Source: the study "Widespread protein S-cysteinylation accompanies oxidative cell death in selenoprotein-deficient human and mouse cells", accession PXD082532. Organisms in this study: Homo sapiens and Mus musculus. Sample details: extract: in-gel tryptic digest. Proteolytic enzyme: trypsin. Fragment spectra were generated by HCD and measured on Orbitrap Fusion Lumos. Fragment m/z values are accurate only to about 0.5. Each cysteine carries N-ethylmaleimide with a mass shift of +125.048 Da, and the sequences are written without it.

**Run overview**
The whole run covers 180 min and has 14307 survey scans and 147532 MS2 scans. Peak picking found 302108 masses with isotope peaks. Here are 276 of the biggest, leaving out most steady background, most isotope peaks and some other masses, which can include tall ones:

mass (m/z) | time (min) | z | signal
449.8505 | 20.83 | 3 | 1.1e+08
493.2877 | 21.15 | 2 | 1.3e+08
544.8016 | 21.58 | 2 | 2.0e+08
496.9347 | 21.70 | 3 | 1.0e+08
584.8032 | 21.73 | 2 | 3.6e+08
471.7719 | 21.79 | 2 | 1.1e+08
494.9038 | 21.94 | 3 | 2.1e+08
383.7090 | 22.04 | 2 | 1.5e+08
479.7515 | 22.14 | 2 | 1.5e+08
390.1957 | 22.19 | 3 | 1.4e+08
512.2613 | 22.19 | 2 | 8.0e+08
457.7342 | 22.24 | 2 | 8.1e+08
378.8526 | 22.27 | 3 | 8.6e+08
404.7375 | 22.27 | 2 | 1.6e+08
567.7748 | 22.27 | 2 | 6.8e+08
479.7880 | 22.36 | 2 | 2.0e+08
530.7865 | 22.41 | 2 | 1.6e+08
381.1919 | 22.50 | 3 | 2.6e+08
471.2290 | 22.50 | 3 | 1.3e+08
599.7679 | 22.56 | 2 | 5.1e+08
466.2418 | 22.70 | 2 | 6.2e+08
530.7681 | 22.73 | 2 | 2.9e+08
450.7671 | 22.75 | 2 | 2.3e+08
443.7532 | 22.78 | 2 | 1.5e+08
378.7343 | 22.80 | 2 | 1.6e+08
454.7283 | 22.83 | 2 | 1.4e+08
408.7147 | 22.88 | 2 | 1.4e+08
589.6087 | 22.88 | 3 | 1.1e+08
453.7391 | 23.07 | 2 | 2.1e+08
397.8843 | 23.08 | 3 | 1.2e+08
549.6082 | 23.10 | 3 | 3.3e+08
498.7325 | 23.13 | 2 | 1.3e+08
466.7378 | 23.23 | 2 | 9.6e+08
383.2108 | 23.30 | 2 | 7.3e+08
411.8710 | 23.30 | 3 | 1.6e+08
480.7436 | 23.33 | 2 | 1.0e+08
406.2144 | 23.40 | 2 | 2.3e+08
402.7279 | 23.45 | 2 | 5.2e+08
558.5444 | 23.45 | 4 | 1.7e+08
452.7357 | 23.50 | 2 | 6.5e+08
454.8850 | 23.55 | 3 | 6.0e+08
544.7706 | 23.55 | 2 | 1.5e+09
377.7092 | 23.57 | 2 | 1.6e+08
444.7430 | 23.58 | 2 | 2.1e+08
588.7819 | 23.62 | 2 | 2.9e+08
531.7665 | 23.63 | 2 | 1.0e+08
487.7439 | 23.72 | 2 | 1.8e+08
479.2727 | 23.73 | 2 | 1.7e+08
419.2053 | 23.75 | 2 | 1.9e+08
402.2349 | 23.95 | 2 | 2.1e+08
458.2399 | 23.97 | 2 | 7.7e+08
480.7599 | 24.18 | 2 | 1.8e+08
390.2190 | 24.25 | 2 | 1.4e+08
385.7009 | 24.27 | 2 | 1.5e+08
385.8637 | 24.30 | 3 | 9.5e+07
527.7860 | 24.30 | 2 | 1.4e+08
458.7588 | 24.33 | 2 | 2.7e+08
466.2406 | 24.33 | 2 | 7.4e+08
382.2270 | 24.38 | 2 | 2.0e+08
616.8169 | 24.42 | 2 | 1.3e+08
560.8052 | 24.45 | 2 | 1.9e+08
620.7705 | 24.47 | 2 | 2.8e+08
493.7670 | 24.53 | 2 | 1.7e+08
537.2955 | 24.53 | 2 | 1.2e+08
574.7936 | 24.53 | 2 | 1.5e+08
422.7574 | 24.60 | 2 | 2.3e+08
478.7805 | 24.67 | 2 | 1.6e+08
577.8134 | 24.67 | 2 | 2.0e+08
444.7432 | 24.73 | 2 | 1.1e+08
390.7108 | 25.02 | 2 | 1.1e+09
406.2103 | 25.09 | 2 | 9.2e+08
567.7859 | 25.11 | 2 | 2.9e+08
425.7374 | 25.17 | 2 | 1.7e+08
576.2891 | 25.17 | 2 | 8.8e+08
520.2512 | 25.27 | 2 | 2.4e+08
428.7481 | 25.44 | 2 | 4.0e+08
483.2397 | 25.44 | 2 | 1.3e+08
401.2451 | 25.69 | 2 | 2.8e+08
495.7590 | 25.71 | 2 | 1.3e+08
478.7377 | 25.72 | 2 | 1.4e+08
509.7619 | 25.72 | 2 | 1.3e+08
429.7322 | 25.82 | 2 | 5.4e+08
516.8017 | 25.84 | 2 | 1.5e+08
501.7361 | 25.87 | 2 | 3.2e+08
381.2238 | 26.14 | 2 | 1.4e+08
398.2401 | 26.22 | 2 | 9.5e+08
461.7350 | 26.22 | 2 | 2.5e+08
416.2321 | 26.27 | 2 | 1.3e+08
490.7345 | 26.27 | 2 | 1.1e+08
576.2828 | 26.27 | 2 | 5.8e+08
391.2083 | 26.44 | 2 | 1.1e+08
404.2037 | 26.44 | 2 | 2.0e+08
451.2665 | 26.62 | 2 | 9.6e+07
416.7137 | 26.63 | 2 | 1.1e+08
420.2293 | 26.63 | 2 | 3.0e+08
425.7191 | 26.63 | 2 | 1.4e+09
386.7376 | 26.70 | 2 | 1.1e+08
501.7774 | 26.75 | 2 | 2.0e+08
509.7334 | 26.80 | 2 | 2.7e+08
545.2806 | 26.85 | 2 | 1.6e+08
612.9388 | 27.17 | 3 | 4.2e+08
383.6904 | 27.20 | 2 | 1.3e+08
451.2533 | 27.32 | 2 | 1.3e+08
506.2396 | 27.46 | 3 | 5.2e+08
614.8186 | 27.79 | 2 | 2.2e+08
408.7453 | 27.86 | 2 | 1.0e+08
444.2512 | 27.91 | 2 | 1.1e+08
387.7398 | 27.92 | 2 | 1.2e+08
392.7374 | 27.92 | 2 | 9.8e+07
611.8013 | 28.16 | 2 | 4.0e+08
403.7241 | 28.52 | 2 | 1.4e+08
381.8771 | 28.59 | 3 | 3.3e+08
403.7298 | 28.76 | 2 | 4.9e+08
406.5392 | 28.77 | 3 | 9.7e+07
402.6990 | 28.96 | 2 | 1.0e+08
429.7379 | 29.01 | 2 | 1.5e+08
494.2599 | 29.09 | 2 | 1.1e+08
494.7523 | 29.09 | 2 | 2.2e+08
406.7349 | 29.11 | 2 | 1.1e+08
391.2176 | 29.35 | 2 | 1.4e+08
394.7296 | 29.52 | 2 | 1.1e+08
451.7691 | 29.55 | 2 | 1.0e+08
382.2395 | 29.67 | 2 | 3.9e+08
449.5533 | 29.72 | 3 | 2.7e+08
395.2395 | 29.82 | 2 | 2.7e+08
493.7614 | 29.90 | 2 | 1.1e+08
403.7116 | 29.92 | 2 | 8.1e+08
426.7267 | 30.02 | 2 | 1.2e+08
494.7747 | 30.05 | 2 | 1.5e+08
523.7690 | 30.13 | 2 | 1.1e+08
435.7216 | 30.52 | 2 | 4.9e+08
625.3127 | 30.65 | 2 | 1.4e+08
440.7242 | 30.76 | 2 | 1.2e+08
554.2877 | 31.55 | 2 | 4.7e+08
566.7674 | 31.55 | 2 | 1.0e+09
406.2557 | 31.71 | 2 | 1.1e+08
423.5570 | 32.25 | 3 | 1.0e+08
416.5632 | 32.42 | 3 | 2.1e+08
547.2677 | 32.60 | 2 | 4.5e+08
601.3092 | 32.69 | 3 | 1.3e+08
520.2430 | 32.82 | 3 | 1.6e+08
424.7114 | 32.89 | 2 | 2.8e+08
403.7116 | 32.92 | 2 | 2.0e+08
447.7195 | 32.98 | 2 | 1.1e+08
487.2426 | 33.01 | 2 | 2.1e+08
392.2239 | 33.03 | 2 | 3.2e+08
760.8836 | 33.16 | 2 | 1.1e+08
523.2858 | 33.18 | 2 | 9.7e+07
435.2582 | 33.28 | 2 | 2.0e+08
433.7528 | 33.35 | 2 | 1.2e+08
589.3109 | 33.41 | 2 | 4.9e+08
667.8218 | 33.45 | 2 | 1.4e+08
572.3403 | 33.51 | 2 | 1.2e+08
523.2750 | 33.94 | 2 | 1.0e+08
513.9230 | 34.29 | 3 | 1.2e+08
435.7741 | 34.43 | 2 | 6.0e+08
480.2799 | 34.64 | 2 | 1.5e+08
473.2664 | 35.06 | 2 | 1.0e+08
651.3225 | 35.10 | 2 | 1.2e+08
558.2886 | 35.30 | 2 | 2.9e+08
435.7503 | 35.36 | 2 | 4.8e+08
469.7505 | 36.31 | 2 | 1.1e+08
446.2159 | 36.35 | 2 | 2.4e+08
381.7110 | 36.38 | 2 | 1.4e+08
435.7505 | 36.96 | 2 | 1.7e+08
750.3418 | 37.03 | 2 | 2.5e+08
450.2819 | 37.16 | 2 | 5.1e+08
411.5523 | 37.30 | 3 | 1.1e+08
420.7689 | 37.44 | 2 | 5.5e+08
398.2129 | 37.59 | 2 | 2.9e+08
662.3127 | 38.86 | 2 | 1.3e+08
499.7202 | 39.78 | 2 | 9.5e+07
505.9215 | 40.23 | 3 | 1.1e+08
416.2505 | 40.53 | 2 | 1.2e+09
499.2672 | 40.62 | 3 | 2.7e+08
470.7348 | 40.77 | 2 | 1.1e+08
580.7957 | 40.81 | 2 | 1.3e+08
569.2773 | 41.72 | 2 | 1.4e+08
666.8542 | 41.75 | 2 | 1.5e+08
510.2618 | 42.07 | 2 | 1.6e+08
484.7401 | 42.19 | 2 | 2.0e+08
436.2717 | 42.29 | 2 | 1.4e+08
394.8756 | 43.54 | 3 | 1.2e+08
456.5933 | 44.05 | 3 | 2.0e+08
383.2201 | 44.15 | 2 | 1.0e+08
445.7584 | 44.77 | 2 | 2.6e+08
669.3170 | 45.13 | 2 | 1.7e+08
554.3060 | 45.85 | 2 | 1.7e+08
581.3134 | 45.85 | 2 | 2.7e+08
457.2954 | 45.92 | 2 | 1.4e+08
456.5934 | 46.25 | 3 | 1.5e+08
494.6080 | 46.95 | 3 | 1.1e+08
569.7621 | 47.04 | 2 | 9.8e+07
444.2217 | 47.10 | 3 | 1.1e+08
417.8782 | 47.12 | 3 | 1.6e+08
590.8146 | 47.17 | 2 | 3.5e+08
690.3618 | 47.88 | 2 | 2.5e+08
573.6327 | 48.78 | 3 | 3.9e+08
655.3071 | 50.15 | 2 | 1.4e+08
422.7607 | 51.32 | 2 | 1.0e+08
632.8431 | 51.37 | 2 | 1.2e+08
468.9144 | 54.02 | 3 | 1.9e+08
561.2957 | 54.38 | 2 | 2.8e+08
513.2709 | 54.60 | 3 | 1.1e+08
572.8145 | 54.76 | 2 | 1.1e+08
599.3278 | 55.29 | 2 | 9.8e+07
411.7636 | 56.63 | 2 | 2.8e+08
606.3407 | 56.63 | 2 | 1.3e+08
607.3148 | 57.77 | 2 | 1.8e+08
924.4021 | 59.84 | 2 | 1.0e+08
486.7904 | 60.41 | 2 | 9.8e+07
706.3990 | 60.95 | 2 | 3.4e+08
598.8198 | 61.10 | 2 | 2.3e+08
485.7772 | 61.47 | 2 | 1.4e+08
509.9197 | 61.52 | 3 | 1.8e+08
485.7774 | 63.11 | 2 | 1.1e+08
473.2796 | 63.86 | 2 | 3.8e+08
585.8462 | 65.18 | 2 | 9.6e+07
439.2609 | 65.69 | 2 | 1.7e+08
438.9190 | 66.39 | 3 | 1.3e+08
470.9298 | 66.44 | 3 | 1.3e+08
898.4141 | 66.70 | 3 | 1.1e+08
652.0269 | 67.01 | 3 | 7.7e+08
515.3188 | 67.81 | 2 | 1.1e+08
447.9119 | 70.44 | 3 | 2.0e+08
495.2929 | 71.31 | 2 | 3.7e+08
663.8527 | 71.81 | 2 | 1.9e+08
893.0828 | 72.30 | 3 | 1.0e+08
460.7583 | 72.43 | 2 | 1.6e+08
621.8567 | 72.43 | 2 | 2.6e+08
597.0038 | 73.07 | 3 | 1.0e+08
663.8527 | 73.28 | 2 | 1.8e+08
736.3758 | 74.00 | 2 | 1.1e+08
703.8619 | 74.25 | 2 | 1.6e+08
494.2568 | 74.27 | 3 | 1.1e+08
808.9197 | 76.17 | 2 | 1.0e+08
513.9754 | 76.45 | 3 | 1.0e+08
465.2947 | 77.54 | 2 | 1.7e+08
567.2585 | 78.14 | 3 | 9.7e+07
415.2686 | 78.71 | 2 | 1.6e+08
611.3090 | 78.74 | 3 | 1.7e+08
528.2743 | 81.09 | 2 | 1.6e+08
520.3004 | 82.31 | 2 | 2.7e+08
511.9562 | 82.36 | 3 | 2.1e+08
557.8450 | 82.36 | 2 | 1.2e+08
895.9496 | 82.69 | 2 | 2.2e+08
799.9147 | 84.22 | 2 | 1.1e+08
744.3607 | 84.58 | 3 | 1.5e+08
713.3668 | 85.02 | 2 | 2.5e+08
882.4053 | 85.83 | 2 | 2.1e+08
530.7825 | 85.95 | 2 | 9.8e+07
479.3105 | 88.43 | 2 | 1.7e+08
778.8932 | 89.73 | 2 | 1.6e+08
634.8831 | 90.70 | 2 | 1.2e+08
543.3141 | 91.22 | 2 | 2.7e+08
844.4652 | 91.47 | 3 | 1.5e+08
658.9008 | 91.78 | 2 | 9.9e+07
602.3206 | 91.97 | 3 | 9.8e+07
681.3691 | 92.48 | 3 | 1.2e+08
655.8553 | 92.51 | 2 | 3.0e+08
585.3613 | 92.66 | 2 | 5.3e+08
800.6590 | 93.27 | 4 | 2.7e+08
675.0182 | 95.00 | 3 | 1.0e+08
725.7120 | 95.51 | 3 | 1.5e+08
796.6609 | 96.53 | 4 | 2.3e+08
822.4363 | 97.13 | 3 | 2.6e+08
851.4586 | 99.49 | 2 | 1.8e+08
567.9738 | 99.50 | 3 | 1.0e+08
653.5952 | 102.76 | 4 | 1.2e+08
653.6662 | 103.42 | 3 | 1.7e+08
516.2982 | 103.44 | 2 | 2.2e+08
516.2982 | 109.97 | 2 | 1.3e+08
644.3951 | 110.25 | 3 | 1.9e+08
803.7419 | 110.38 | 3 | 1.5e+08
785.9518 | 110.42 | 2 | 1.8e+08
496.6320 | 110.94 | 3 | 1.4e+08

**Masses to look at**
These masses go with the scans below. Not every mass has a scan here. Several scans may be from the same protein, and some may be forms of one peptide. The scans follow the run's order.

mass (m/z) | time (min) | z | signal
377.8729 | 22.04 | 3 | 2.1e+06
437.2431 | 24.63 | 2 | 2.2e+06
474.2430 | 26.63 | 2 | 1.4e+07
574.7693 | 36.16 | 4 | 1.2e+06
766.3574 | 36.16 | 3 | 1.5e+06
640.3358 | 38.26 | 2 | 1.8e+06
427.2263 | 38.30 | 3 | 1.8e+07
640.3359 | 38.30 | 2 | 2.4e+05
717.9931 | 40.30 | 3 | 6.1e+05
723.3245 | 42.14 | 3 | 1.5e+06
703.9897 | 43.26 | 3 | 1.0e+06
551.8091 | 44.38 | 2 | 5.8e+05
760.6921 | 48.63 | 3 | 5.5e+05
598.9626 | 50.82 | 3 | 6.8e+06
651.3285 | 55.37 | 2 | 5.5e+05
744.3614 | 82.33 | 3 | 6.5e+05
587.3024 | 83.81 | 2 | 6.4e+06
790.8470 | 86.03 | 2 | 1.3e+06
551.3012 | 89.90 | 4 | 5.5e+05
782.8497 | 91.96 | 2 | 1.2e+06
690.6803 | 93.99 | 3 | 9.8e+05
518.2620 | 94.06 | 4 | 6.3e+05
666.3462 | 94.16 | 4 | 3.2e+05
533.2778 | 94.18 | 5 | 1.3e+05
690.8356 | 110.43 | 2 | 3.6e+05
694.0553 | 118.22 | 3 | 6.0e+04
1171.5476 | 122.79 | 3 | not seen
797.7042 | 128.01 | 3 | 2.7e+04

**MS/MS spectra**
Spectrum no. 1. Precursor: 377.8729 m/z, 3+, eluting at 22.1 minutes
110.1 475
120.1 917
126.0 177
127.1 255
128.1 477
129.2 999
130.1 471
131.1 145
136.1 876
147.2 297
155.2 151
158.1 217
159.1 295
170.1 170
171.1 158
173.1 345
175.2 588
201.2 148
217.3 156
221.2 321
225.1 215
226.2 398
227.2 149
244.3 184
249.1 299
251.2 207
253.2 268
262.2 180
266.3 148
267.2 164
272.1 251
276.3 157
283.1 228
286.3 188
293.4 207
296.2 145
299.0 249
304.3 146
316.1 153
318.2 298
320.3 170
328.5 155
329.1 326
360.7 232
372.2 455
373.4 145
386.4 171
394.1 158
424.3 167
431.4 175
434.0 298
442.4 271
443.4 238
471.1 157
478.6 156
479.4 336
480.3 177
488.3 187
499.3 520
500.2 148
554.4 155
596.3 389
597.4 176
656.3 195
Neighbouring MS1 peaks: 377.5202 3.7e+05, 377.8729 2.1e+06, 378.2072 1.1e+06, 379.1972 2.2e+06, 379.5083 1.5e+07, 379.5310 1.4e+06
Ions assigned: no ion series assigned
Rank 1: unknown

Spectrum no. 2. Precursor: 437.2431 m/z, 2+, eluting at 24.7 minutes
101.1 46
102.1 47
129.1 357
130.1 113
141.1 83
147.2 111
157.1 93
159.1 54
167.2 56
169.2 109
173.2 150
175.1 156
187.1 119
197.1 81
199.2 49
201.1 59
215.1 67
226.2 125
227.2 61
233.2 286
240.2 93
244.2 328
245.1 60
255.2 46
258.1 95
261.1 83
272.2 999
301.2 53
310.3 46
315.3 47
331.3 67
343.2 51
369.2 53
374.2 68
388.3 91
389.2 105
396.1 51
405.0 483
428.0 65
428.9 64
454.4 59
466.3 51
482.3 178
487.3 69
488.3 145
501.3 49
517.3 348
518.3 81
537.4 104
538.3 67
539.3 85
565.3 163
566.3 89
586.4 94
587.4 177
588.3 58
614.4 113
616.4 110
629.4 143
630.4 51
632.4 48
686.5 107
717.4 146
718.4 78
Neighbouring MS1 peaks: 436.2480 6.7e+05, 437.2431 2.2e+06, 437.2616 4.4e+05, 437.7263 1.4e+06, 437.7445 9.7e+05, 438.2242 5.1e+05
Ions assigned:
147.2 y1
389.2 y3
717.4 y7
244.2 b2
301.2 b3
388.3 b4
258.1 y2-H2O
226.2 b2-H2O
129.1 a1 or y1-H2O
718.4 y7 13C
Rank 1: RSGSPLEK (prob. 80%)

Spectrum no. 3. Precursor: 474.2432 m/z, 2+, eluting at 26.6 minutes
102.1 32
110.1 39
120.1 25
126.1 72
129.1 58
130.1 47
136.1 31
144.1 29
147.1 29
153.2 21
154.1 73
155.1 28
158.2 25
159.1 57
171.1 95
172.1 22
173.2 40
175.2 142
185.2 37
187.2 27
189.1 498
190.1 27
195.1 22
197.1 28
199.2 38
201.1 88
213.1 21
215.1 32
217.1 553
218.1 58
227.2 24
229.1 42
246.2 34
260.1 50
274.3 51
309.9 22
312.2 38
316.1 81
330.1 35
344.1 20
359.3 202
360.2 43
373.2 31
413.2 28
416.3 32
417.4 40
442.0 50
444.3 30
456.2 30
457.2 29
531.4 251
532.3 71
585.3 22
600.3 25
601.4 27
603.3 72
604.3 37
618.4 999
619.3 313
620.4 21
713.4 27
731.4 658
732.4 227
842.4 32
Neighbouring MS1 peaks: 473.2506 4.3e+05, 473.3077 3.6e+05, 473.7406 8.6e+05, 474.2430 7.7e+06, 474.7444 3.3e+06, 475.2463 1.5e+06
Ions assigned: no ion series assigned
Rank 1: unassigned

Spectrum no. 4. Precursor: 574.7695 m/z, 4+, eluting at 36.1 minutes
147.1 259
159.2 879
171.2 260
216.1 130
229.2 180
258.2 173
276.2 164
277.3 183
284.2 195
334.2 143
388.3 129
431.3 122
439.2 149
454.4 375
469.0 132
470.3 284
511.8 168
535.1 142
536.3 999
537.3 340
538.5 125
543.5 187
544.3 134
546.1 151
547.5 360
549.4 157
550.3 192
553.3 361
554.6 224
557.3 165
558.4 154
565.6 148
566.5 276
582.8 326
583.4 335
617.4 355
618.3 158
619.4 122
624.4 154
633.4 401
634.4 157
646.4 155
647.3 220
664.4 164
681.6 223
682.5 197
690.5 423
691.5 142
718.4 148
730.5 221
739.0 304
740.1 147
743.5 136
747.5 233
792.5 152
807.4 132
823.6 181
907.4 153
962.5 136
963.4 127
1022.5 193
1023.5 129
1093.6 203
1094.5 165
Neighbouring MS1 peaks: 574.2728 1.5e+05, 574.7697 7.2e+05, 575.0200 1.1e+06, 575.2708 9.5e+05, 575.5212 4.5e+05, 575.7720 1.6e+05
Ions assigned:
147.1 y1
276.2 y2
439.2 y3
536.3 y4
664.4 y5
792.5 y6
907.4 y7
454.4 y7^2+
1022.5 y8
511.8 y8^2+
1093.6 y9
547.5 y9^2+
582.8 y10^2+
633.4 y11^2+
690.5 y12^2+
747.5 y13^2+
171.2 b1
284.2 b2
470.3 b4
617.4 b5
258.2 y2-H2O
646.4 y5-H2O
647.3 y5-NH3
159.2 immonium W
537.3 y4 13C
618.3 b5 13C
1023.5 y8 13C
1094.5 y9 13C
Rank 1: (+42.01)-KLGEM(+15.99)WNNTAADDKQPYEK (prob. 90%)
Source protein: High mobility group protein B1 (HMGB1, P09429, Homo sapiens)

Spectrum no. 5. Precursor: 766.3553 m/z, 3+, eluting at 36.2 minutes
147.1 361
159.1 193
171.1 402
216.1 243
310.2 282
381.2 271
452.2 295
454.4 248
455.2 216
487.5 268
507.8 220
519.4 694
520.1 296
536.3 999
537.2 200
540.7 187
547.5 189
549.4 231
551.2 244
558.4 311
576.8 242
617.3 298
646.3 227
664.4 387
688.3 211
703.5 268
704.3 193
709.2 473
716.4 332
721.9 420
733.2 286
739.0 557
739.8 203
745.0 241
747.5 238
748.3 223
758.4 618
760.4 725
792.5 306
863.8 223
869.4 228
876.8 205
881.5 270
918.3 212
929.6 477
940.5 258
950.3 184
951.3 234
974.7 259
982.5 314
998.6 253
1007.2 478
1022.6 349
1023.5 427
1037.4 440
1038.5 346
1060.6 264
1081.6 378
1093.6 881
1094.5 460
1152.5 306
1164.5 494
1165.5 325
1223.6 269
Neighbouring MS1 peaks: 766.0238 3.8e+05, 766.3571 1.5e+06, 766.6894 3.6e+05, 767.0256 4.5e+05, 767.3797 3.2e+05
Against scan 4, the neutral mass is about 1.00 Da heavier. The peaks in common include that scan's y1, y4, y5, y6, y8, y9, y9^2+ and y13^2+.
Ions assigned:
147.1 y1
536.3 y4
664.4 y5
792.5 y6
1022.6 y8
1093.6 y9
547.5 y9^2+
1164.5 y10
747.5 y13^2+
1007.2 y17^2+
918.3 b7
881.5 b15^2+
646.3 y5-H2O
558.4 b9-H2O^2+
454.4 y7^2+ or b4-NH3
760.4 p-H2O^3+
159.1 immonium W
537.2 y4 13C
1094.5 y9 13C
1165.5 y10 13C
Rank 1: (+43.01)-KLGEM(+15.99)WNNTAADDKQPYEK (prob. 70%)
Source protein: High mobility group protein B1 (HMGB1, P09429, Homo sapiens), if the peptide is right

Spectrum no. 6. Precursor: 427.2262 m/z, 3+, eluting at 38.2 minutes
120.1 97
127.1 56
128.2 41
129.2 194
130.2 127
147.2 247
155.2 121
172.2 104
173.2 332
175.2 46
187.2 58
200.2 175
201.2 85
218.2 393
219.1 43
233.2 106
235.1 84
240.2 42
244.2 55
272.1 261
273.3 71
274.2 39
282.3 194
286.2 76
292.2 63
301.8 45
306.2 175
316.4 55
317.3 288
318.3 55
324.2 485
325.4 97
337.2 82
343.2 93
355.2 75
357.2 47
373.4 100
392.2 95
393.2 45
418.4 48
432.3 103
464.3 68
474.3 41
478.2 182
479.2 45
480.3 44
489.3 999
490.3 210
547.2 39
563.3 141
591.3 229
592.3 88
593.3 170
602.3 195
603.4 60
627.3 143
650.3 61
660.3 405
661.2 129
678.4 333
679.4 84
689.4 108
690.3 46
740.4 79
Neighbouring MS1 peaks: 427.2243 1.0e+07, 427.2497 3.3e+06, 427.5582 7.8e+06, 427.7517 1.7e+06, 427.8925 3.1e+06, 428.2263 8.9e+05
Ions assigned:
147.2 y1
218.2 y2
317.3 y3
432.3 y4
489.3 y5
602.3 y6
301.8 y6^2+
689.4 y7
187.2 b2
324.2 b3
478.2 b5
591.3 b6
678.4 b7
129.2 y1-H2O
200.2 y2-H2O
306.2 b3-H2O
660.3 b7-H2O
479.2 b5 13C
490.3 y5 13C
592.3 b6 13C
603.4 y6 13C
661.2 b7-H2O 13C
679.4 b7 13C
690.3 y7 13C
Rank 1: GEHPGLSIGDVAK (prob. 99%)
Source protein: High mobility group protein B1 (HMGB1, P09429, Homo sapiens) (or a close relative)

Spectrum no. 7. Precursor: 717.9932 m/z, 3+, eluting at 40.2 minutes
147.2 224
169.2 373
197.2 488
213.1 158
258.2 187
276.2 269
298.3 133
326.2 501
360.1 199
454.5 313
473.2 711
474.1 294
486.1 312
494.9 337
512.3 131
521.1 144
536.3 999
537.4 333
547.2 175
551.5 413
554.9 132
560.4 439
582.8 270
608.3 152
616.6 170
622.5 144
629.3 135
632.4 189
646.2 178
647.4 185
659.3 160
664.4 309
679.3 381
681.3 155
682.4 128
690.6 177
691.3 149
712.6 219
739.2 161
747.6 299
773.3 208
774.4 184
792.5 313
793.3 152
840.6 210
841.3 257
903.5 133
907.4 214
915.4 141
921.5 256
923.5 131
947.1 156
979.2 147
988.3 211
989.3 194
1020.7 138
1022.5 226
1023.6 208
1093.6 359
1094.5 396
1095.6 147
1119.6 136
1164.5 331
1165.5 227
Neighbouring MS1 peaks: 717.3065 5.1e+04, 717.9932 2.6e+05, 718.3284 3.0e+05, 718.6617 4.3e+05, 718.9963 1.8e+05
Relative to scan 4, this peptide measures about 144.09 Da lighter. Shared peaks include that scan's y7, y7^2+, y8, y9, y9^2+, y10^2+, y12^2+ and y13^2+. Moved by the same mass: scan 4's b4 to 326.2 (b3 here), b5 to 473.2 (b4 here).
Ions assigned:
147.2 y1
276.2 y2
536.3 y4
664.4 y5
792.5 y6
907.4 y7
454.5 y7^2+
1022.5 y8
1093.6 y9
547.2 y9^2+
1164.5 y10
582.8 y10^2+
690.6 y12^2+
747.6 y13^2+
840.6 y14^2+
197.2 b2
326.2 b3
473.2 b4
659.3 b5
773.3 b6
494.9 b8^2+
258.2 y2-H2O
647.4 y5-NH3
169.2 a2
474.1 b4 13C
537.4 y4 13C
793.3 y6 13C
1165.5 y10 13C
Rank 1: (+26.02)-LGEM(+15.99)WNNTAADDKQPYEK (prob. 90%)
Source protein: High mobility group protein B1 (HMGB1, P09429, Homo sapiens)

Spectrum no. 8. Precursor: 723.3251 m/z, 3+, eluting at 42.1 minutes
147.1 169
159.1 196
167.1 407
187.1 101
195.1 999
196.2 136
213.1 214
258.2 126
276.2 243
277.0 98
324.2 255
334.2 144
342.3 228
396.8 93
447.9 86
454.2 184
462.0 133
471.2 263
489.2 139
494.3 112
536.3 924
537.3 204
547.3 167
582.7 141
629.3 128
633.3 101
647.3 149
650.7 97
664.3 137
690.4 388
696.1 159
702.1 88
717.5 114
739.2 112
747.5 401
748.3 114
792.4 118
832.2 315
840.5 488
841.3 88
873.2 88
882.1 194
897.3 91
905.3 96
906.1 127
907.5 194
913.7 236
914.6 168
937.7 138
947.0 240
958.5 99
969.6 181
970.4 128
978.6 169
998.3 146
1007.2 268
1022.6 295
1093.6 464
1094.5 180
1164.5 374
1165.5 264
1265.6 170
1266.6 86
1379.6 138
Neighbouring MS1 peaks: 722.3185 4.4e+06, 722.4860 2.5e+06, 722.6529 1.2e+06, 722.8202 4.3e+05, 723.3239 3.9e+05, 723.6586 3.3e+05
Compared with scan 4, this peptide measures about 128.10 Da lighter. Shared peaks include scan 4's y7^2+, y8, y9, y9^2+, y10^2+, y11^2+, y12^2+ and y13^2+. Moved by the same mass: that scan's b4 to 342.3 (b3 here), b5 to 489.2 (b4 here).
Ions assigned:
147.1 y1
276.2 y2
536.3 y4
664.3 y5
792.4 y6
396.8 y6^2+
907.5 y7
454.2 y7^2+
1022.6 y8
1093.6 y9
547.3 y9^2+
1164.5 y10
582.7 y10^2+
1265.6 y11
633.3 y11^2+
1379.6 y12
690.4 y12^2+
747.5 y13^2+
840.5 y14^2+
978.6 y16^2+
1007.2 y17^2+
213.1 b2
342.3 b3
489.2 b4
947.0 b16^2+
258.2 y2-H2O
969.6 y16-H2O^2+
195.1 b2-H2O
324.2 b3-H2O
471.2 b4-H2O
717.5 p-H2O^3+
159.1 immonium W
537.3 y4 13C
1094.5 y9 13C
1165.5 y10 13C
1266.6 y11 13C
Rank 1: (+42.01)-LGEM(+15.99)WNNTAADDKQPYEK (prob. 65%)
Source protein: High mobility group protein B1 (HMGB1, P09429, Homo sapiens), if the peptide is right

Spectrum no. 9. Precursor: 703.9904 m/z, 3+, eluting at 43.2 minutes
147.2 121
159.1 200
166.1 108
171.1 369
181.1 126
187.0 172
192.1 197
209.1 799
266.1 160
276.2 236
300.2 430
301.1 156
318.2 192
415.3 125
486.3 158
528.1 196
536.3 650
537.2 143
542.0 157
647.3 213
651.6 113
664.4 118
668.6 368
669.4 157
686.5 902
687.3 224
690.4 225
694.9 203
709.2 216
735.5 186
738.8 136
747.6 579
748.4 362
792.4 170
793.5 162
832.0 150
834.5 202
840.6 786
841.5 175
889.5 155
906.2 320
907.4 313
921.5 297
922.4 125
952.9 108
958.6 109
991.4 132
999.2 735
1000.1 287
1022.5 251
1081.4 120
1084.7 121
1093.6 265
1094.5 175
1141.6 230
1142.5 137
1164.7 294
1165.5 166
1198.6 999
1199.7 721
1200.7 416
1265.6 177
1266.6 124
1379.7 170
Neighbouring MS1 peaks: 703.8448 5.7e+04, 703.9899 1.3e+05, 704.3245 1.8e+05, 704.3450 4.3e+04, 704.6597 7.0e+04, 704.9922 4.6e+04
Relative to scan 7, this peptide measures about 42.01 Da lighter. Shared peaks include that scan's y5, y6, y8, y9, y10, y12^2+, y13^2+ and y14^2+.
Ions assigned:
147.2 y1
276.2 y2
536.3 y4
664.4 y5
792.4 y6
1022.5 y8
1093.6 y9
1164.7 y10
1265.6 y11
1379.7 y12
690.4 y12^2+
747.6 y13^2+
840.6 y14^2+
906.2 y15^2+
999.2 y17^2+
171.1 b2
300.2 b3
889.5 y7-H2O
647.3 y5-NH3 or y16^3+
159.1 immonium W
537.2 y4 13C
1094.5 y9 13C
1165.5 y10 13C
1266.6 y11 13C
Rank 1: LGEMWNNTAADDKQPYEK (prob. 99%)
Source protein: High mobility group protein B1 (HMGB1, P09429, Homo sapiens)

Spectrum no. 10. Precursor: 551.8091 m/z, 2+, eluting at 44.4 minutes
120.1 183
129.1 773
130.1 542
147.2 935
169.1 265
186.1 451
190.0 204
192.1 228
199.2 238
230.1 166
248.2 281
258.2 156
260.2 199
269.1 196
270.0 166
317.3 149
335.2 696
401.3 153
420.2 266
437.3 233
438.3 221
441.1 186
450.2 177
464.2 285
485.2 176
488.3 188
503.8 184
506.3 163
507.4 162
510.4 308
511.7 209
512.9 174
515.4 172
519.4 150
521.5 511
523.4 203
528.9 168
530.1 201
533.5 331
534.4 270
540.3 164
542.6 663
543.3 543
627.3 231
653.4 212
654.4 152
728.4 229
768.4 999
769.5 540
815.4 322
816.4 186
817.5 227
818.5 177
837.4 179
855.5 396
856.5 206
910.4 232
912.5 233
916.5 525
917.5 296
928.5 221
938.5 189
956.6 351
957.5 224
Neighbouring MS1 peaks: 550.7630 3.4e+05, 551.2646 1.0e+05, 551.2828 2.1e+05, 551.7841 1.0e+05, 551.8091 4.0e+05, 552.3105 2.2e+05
Ions assigned:
147.2 y1
248.2 y2
335.2 y3
450.2 y4
199.2 b1
441.1 b3
540.3 b4
653.4 b5
768.4 b6
855.5 b7
956.6 b8
129.1 y1-H2O
317.3 y3-H2O
523.4 b4-NH3
837.4 b7-H2O
938.5 b8-H2O
928.5 a8
542.6 p-H2O^2+
769.5 b6 13C
856.5 b7 13C
957.5 b8 13C
Rank 1: (+42.01)-RLEVLDSTK (prob. 35%)
Source protein: Cytochrome b-c1 complex subunit Rieske, mitochondrial (UQCRFS1, P47985, Homo sapiens) (or a close relative), if the peptide is right

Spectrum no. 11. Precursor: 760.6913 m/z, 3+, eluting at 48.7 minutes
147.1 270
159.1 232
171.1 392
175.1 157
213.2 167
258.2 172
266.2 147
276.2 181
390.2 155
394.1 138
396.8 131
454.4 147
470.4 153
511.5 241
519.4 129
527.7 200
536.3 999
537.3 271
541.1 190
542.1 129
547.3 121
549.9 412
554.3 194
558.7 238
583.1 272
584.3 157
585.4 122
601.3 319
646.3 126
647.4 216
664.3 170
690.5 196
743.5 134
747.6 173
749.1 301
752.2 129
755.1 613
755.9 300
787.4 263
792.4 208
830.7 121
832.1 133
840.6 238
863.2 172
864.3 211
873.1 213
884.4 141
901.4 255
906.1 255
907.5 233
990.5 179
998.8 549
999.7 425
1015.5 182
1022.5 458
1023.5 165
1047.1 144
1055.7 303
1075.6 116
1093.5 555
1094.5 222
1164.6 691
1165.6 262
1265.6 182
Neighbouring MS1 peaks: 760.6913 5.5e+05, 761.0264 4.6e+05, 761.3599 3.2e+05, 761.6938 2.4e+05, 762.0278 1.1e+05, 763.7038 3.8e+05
Against scan 4, the neutral mass is about 16.00 Da lighter. The peaks in common include scan 4's y7, y7^2+, y8, y9, y9^2+, y10^2+, y12^2+ and y13^2+. Shifted by that mass: that scan's b5 to 601.3.
Ions assigned:
147.1 y1
276.2 y2
536.3 y4
664.3 y5
792.4 y6
396.8 y6^2+
907.5 y7
454.4 y7^2+
1022.5 y8
1093.5 y9
547.3 y9^2+
1164.6 y10
583.1 y10^2+
1265.6 y11
690.5 y12^2+
747.6 y13^2+
840.6 y14^2+
906.1 y15^2+
998.8 y17^2+
1055.7 y18^2+
171.1 b1
470.4 b4
601.3 b5
787.4 b6
901.4 b7
1015.5 b8
558.7 b9^2+
873.1 b15^2+
258.2 y2-H2O
646.3 y5-H2O
266.2 b2-H2O
884.4 b7-NH3
549.9 b9-H2O^2+
755.1 p-H2O^3+
159.1 immonium W
537.3 y4 13C
1023.5 y8 13C
1094.5 y9 13C
1165.6 y10 13C
Rank 1: (+42.01)-KLGEMWNNTAADDKQPYEK (prob. 90%)
Source protein: High mobility group protein B1 (HMGB1, P09429, Homo sapiens)

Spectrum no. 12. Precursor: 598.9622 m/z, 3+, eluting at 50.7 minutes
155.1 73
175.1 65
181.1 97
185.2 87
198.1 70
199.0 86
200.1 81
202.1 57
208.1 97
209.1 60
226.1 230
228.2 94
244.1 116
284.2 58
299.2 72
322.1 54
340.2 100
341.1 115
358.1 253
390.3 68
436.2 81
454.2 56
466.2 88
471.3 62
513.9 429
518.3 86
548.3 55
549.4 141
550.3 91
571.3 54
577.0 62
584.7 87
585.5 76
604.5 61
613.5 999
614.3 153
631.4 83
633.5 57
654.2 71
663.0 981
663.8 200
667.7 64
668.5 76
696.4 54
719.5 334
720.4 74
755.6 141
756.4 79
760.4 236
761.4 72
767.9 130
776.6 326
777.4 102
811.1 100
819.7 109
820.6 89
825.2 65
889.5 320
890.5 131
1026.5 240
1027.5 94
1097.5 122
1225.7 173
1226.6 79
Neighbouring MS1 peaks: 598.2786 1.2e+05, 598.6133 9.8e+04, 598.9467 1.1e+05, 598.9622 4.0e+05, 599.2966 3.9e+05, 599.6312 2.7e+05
Ions assigned: no ion series assigned
Rank 1: unassigned

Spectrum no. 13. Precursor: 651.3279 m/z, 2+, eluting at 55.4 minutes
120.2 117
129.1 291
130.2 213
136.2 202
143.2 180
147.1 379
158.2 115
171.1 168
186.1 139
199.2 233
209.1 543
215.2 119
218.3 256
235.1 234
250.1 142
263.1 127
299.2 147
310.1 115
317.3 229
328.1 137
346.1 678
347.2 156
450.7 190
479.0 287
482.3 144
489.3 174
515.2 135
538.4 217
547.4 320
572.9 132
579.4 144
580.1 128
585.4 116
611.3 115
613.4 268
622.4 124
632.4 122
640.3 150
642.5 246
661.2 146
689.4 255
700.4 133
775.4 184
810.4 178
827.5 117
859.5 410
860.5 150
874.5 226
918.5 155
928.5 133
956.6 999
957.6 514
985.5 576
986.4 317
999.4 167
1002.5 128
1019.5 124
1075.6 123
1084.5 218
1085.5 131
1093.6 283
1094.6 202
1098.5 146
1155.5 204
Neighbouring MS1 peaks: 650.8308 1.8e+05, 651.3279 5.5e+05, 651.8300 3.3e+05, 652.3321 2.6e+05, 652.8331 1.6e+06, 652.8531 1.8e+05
Compared with scan 6, this peptide measures about 21.98 Da heavier. The peaks in common include that scan's y1, y2, y3, y5 and y7. Moved by the same mass: scan 6's b2 to 209.1, b3 to 346.1, b6 to 613.4, b7 to 700.4.
Ions assigned:
147.1 y1
218.3 y2
317.3 y3
489.3 y5
689.4 y7
859.5 y9
956.6 y10
479.0 y10^2+
1093.6 y11
547.4 y11^2+
209.1 b2
346.1 b3
613.4 b6
700.4 b7
985.5 b10
1084.5 b11
1155.5 b12
129.1 y1-H2O
299.2 y3-H2O
1075.6 y11-H2O
328.1 b3-H2O
642.5 p-H2O^2+
860.5 y9 13C
957.6 y10 13C
986.4 b10 13C
1085.5 b11 13C
1094.6 y11 13C
Rank 1: GEHPGLSIGDVAK, carrying a sodium ion in place of a proton (+21.982 Da) at an undetermined site (prob. 90%)
Source protein: High mobility group protein B1 (HMGB1, P09429, Homo sapiens) (or a close relative)

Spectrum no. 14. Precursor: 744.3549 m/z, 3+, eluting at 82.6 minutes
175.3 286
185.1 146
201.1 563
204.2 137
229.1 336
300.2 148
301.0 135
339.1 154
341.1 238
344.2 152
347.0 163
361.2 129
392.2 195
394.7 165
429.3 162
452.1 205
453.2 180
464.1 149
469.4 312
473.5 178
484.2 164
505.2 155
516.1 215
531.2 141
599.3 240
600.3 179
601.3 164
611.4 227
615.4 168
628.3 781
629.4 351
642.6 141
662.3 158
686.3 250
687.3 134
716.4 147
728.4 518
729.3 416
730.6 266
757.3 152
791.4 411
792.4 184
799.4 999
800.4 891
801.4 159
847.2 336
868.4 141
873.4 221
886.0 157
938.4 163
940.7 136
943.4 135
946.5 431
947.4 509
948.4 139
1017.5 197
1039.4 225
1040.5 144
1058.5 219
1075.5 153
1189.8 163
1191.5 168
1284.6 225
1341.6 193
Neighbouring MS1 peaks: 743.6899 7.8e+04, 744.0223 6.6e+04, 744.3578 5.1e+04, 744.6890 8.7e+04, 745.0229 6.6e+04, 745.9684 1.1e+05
Ions assigned: no ion series assigned
Rank 1: no confident match

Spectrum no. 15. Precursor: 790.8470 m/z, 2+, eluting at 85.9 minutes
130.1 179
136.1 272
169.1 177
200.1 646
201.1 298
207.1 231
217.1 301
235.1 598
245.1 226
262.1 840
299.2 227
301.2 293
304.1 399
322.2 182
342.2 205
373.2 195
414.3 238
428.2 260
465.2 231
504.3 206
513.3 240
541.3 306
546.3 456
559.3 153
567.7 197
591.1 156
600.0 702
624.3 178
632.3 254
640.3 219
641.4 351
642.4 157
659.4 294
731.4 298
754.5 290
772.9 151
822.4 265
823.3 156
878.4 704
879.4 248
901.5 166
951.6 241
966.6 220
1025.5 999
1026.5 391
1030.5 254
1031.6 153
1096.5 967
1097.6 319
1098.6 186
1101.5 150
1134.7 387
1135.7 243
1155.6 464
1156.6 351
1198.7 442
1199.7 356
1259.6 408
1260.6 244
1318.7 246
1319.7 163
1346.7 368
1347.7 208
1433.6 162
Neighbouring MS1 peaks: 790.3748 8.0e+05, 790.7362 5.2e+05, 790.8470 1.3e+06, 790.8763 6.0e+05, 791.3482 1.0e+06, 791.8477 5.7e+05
Ions assigned:
504.3 y3
632.3 y4
731.4 y5
878.4 y6
1025.5 y7
513.3 y7^2+
1096.5 y8
1259.6 y9
1346.7 y10
1433.6 y11
235.1 b2
322.2 b3
217.1 b2-H2O
304.1 b3-H2O
207.1 a2
136.1 immonium Y
879.4 y6 13C
1026.5 y7 13C
1097.6 y8 13C
1260.6 y9 13C
1347.7 y10 13C
Rank 1: M(+15.99)SSYAFFVQTCR (prob. 99%)
Source protein: High mobility group protein B1 (HMGB1, P09429, Homo sapiens) (or a close relative)

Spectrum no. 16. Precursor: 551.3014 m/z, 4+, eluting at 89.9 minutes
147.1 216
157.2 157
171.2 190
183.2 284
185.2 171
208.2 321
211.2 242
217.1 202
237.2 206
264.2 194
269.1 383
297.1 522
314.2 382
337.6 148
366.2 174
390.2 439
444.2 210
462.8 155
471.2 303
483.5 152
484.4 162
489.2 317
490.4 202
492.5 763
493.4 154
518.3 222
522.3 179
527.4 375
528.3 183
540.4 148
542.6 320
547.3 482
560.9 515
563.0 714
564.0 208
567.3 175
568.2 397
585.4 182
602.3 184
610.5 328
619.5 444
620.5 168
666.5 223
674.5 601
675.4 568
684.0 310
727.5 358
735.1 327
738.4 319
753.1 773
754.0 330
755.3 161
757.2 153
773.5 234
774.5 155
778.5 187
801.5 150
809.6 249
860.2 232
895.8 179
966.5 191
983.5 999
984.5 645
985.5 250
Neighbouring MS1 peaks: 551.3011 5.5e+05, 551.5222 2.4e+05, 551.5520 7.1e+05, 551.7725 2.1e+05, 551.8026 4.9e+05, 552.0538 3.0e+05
Ions assigned: no ion series assigned
Rank 1: no peptide assigned

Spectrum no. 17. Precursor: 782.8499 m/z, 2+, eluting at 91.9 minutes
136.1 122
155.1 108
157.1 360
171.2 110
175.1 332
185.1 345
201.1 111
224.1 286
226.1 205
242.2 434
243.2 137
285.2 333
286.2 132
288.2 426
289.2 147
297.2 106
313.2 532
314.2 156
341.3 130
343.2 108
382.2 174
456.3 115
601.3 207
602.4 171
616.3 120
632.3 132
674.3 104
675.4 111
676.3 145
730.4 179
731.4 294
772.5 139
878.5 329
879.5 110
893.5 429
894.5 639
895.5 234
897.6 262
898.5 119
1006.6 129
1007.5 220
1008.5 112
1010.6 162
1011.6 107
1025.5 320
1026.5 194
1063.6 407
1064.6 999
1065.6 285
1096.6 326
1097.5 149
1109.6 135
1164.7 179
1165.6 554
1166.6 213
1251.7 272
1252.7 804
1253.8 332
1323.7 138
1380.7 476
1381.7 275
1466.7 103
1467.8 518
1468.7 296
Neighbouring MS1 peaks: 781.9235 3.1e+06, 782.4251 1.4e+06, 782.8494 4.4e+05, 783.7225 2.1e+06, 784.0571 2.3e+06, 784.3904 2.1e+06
Relative to scan 15, this peptide measures about 15.99 Da lighter. Shared peaks include scan 15's y4, y5, y6, y7 and y8.
Ions assigned:
175.1 y1
632.3 y4
731.4 y5
878.5 y6
1025.5 y7
1096.6 y8
157.1 y1-H2O
1007.5 y7-H2O
201.1 b2-H2O
288.2 b3-H2O
136.1 immonium Y
879.5 y6 13C
1008.5 y7-H2O 13C
1026.5 y7 13C
1097.5 y8 13C
Rank 1: MSSYAFFVQTCR (prob. 90%)
Source protein: High mobility group protein B1 (HMGB1, P09429, Homo sapiens) (or a close relative)

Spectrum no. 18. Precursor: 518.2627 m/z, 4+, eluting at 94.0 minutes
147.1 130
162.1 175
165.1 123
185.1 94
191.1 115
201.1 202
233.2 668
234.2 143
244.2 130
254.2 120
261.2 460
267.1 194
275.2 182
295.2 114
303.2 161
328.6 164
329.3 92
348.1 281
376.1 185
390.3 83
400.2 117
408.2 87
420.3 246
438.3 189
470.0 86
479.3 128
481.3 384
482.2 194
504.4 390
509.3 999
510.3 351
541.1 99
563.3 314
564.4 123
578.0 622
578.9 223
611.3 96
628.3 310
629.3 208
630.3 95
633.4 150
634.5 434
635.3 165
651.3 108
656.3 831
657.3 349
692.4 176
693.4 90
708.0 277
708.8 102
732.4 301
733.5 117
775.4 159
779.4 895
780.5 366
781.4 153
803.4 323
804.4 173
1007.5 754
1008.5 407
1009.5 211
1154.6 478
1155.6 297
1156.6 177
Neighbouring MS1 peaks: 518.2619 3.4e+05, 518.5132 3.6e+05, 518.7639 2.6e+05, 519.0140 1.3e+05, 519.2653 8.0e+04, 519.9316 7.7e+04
Ions assigned:
147.1 y1
244.2 y2
400.2 y3
563.3 y4
692.4 y5
779.4 y6
390.3 y6^2+
1007.5 y7
504.4 y7^2+
1154.6 y8
578.0 y8^2+
634.5 y9^2+
708.0 y10^2+
254.2 b2
438.3 b4
509.3 b5
656.3 b6
328.6 b6^2+
803.4 b7
420.3 b4-H2O
775.4 a7
510.3 b5 13C
564.4 y4 13C
657.3 b6 13C
693.4 y5 13C
780.5 y6 13C
804.4 b7 13C
1008.5 y7 13C
1155.6 y8 13C
Rank 1: RPPSAFFLFCSEYRPK (prob. 99%)
Source protein: High mobility group protein B1 (HMGB1, P09429, Homo sapiens)

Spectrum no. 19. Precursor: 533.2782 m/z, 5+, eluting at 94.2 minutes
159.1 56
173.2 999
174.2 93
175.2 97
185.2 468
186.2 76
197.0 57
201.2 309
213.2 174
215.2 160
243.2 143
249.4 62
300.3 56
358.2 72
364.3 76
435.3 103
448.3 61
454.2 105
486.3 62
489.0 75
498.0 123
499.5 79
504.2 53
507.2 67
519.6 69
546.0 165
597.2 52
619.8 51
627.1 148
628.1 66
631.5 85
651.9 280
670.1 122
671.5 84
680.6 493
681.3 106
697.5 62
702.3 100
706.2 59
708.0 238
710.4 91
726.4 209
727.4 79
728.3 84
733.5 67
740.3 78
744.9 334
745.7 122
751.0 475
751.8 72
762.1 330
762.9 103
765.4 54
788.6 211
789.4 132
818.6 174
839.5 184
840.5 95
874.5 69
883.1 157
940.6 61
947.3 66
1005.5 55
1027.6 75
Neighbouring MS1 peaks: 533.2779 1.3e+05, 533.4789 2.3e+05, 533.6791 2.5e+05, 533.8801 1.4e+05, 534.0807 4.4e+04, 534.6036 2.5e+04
Ions assigned:
175.2 y1
498.0 y3
627.1 y4
726.4 y5
839.5 y6
489.0 y7^2+
651.9 y10^2+
680.6 y11^2+
454.2 y11^3+
762.1 y12^2+
818.6 y13^2+
883.1 y14^2+
947.3 y15^2+
670.1 y16^3+
708.0 y17^3+
751.0 y18^3+
788.6 y19^3+
201.2 b2
300.3 b3
1027.6 b9
681.3 b12^2+
173.2 a2
546.0 y8^2+ or y13^3+
159.1 immonium W
628.1 y4 13C
727.4 y5 13C
840.5 y6 13C
Rank 1: SLVIELDKELYGPDNHLVEWHR (prob. 99%)
Source protein: SWI/SNF-related matrix-associated actin-dependent regulator of chromatin subfamily D member 2 (SMARCD2, Q92925, Homo sapiens)

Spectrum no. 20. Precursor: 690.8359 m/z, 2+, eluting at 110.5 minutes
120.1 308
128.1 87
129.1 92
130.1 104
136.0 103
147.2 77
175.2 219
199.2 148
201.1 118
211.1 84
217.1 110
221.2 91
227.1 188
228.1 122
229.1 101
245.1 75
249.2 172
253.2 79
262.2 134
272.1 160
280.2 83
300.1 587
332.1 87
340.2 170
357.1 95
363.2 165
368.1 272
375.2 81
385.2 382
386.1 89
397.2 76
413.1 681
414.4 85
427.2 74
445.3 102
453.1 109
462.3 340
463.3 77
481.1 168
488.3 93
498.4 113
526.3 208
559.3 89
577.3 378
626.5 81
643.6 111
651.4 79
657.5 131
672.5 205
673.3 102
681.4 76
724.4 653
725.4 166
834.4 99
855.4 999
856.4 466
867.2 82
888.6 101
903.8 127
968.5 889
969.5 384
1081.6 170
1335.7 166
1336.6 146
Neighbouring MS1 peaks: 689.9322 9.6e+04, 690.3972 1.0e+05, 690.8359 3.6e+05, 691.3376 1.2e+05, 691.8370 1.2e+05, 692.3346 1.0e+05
Ions assigned:
175.2 y1
262.2 y2
363.2 y3
462.3 y4
577.3 y5
724.4 y6
855.4 y7
968.5 y8
1081.6 y9
300.1 b2
413.1 b3
526.3 b4
657.5 b5
245.1 y2-NH3
445.3 y4-NH3
559.3 y5-H2O
201.1 a1
272.1 a2
385.2 a3
498.4 a4
120.1 immonium F
463.3 y4 13C
725.4 y6 13C
856.4 y7 13C
969.5 y8 13C
Rank 1: CAIIMFDVTSR (prob. 99%)
Source protein: GTP-binding nuclear protein Ran (RAN, P62826, Homo sapiens) (or a close relative)

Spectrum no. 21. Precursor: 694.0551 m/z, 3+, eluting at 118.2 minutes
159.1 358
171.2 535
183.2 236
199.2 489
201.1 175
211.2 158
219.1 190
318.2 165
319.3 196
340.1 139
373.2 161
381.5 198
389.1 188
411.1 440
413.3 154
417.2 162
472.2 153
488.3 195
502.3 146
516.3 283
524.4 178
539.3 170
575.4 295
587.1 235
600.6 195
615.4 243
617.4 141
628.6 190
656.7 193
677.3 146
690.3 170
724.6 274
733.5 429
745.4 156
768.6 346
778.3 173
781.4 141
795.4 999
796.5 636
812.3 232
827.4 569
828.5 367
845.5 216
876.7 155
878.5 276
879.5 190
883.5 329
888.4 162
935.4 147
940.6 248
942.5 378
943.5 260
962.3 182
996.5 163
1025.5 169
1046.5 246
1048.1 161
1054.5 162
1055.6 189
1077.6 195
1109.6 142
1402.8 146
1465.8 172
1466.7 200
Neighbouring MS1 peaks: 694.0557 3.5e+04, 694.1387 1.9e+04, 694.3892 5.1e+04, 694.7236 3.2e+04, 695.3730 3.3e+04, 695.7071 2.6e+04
Ions assigned:
488.3 y4
575.4 y5
795.4 y7
942.5 y8
1055.6 y9
628.6 y11^2+
1465.8 y13
733.5 y13^2+
199.2 b2
516.3 b5
615.4 b6
1025.5 b10
724.6 y13-H2O^2+
171.2 a2
796.5 y7 13C
943.5 y8 13C
Rank 1: VVIGFVPLAEIM(+15.99)GYSTVLR (prob. 50%); alternatively VVLGFVPLAEIM(+15.99)GYSTVLR (prob. 50%)
Source protein: Ribosome-releasing factor 2, mitochondrial (GFM2, Q969S9, Homo sapiens)

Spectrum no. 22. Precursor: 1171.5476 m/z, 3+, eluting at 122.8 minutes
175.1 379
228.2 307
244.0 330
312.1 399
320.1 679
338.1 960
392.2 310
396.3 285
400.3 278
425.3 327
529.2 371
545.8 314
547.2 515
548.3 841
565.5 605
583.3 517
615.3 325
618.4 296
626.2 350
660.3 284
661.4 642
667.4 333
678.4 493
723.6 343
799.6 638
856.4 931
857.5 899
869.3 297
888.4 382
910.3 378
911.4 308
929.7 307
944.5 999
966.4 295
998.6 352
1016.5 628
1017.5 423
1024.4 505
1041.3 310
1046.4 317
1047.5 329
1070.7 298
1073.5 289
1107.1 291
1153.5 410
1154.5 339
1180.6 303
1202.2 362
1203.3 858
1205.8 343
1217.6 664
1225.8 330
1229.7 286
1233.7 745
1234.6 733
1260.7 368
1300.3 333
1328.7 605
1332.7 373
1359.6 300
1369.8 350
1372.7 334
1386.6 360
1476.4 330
Ions assigned:
312.1 y2
425.3 y3
583.3 y5
400.3 y7^2+
856.4 y8
1070.7 y10
1217.6 y11
1332.7 y12
1205.8 y21^2+
338.1 b3
678.4 b6
320.1 b3-H2O
547.2 b5-H2O
660.3 b6-H2O
175.1 y1 or b2
Rank 1: SSYLNIVGLVGSIDNDFCGTDM(+15.99)TIGTDSALHR (prob. 90%)
Source protein: ATP-dependent 6-phosphofructokinase, muscle type (PFKM, P08237, Homo sapiens)

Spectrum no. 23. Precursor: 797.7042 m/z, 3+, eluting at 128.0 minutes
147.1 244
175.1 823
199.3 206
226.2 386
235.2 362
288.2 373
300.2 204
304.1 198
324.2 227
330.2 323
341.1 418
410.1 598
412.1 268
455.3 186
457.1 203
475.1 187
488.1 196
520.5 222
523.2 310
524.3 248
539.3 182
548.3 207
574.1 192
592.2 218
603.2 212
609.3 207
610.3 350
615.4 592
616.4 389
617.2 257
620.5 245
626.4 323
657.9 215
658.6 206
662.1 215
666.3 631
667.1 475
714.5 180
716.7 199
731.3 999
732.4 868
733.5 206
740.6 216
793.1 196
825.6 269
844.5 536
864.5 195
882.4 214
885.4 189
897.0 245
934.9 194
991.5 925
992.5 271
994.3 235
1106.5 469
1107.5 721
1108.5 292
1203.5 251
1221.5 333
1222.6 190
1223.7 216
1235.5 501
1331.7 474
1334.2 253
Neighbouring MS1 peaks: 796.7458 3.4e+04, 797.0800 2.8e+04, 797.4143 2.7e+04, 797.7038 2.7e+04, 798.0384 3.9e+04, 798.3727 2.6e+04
Ions assigned:
175.1 y1
288.2 y2
603.2 y4
731.3 y5
844.5 y6
991.5 y7
1106.5 y8
1331.7 y10
666.3 y10^2+
934.9 y15^2+
410.1 b3
523.2 b4
610.3 b5
882.4 y14-H2O^2+
592.2 b5-H2O
235.2 a2
992.5 y7 13C
Rank 1: DFM(+15.99)LSFSTDPQDFIQEWLR (prob. 99%)
Source protein: SWI/SNF-related matrix-associated actin-dependent regulator of chromatin subfamily D member 2 (SMARCD2, Q92925, Homo sapiens)

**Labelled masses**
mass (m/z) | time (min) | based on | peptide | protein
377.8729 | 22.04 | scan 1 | unknown | -
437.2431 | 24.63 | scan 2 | RSGSPLEK (uncertain) | -
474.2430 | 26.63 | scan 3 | unknown | -
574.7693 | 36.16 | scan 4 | (+42.01)-KLGEM(+15.99)WNNTAADDKQPYEK | HMGB1
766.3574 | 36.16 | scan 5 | (+43.01)-KLGEM(+15.99)WNNTAADDKQPYEK (uncertain) | HMGB1, if the peptide is right
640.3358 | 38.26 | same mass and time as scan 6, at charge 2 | GEHPGLSIGDVAK | HMGB1 (or a close relative)
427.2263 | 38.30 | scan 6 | GEHPGLSIGDVAK | HMGB1 (or a close relative)
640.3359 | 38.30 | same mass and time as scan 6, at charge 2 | GEHPGLSIGDVAK | HMGB1 (or a close relative)
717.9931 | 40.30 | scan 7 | (+26.02)-LGEM(+15.99)WNNTAADDKQPYEK | HMGB1
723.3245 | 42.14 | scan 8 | (+42.01)-LGEM(+15.99)WNNTAADDKQPYEK (uncertain) | HMGB1, if the peptide is right
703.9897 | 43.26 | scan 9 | LGEMWNNTAADDKQPYEK | HMGB1
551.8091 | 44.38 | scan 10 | (+42.01)-RLEVLDSTK (only a guess) | UQCRFS1 (or a close relative), if the peptide is right
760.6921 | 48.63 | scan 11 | (+42.01)-KLGEMWNNTAADDKQPYEK | HMGB1
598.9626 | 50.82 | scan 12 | unknown | -
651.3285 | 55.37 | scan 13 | GEHPGLSIGDVAK with a sodium ion in place of a proton (+21.982 Da) (unlocalised) | HMGB1 (or a close relative)
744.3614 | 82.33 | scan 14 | unknown | -
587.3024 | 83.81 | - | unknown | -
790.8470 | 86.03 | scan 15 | M(+15.99)SSYAFFVQTCR | HMGB1 (or a close relative)
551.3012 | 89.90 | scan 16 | unknown | -
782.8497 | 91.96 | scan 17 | MSSYAFFVQTCR | HMGB1 (or a close relative)
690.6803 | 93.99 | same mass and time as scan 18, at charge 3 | RPPSAFFLFCSEYRPK | HMGB1
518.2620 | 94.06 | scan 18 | RPPSAFFLFCSEYRPK | HMGB1
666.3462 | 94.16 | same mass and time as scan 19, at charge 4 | SLVIELDKELYGPDNHLVEWHR | SMARCD2
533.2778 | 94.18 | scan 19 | SLVIELDKELYGPDNHLVEWHR | SMARCD2
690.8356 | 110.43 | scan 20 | CAIIMFDVTSR | RAN (or a close relative)
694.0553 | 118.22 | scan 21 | VVIGFVPLAEIM(+15.99)GYSTVLR (I or L uncertain) | GFM2
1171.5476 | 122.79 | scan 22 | SSYLNIVGLVGSIDNDFCGTDM(+15.99)TIGTDSALHR | PFKM
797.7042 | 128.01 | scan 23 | DFM(+15.99)LSFSTDPQDFIQEWLR | SMARCD2

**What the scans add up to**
- Scans 4, 6, 7, 9, 11, 13, 15, 17 and 18: 5 peptides of High mobility group protein B1 (HMGB1, P09429, Homo sapiens). These scans cover residues 13-24, 97-112 and 115-146 of its 215 residues. 2 of the peptides could also come from a close relative. Scans 5 and 8 may belong here too.
- Scans 19 and 23: 2 peptides of SWI/SNF-related matrix-associated actin-dependent regulator of chromatin subfamily D member 2 (SMARCD2, Q92925, Homo sapiens). These scans cover residues 255-276 and 455-473 of its 531 residues.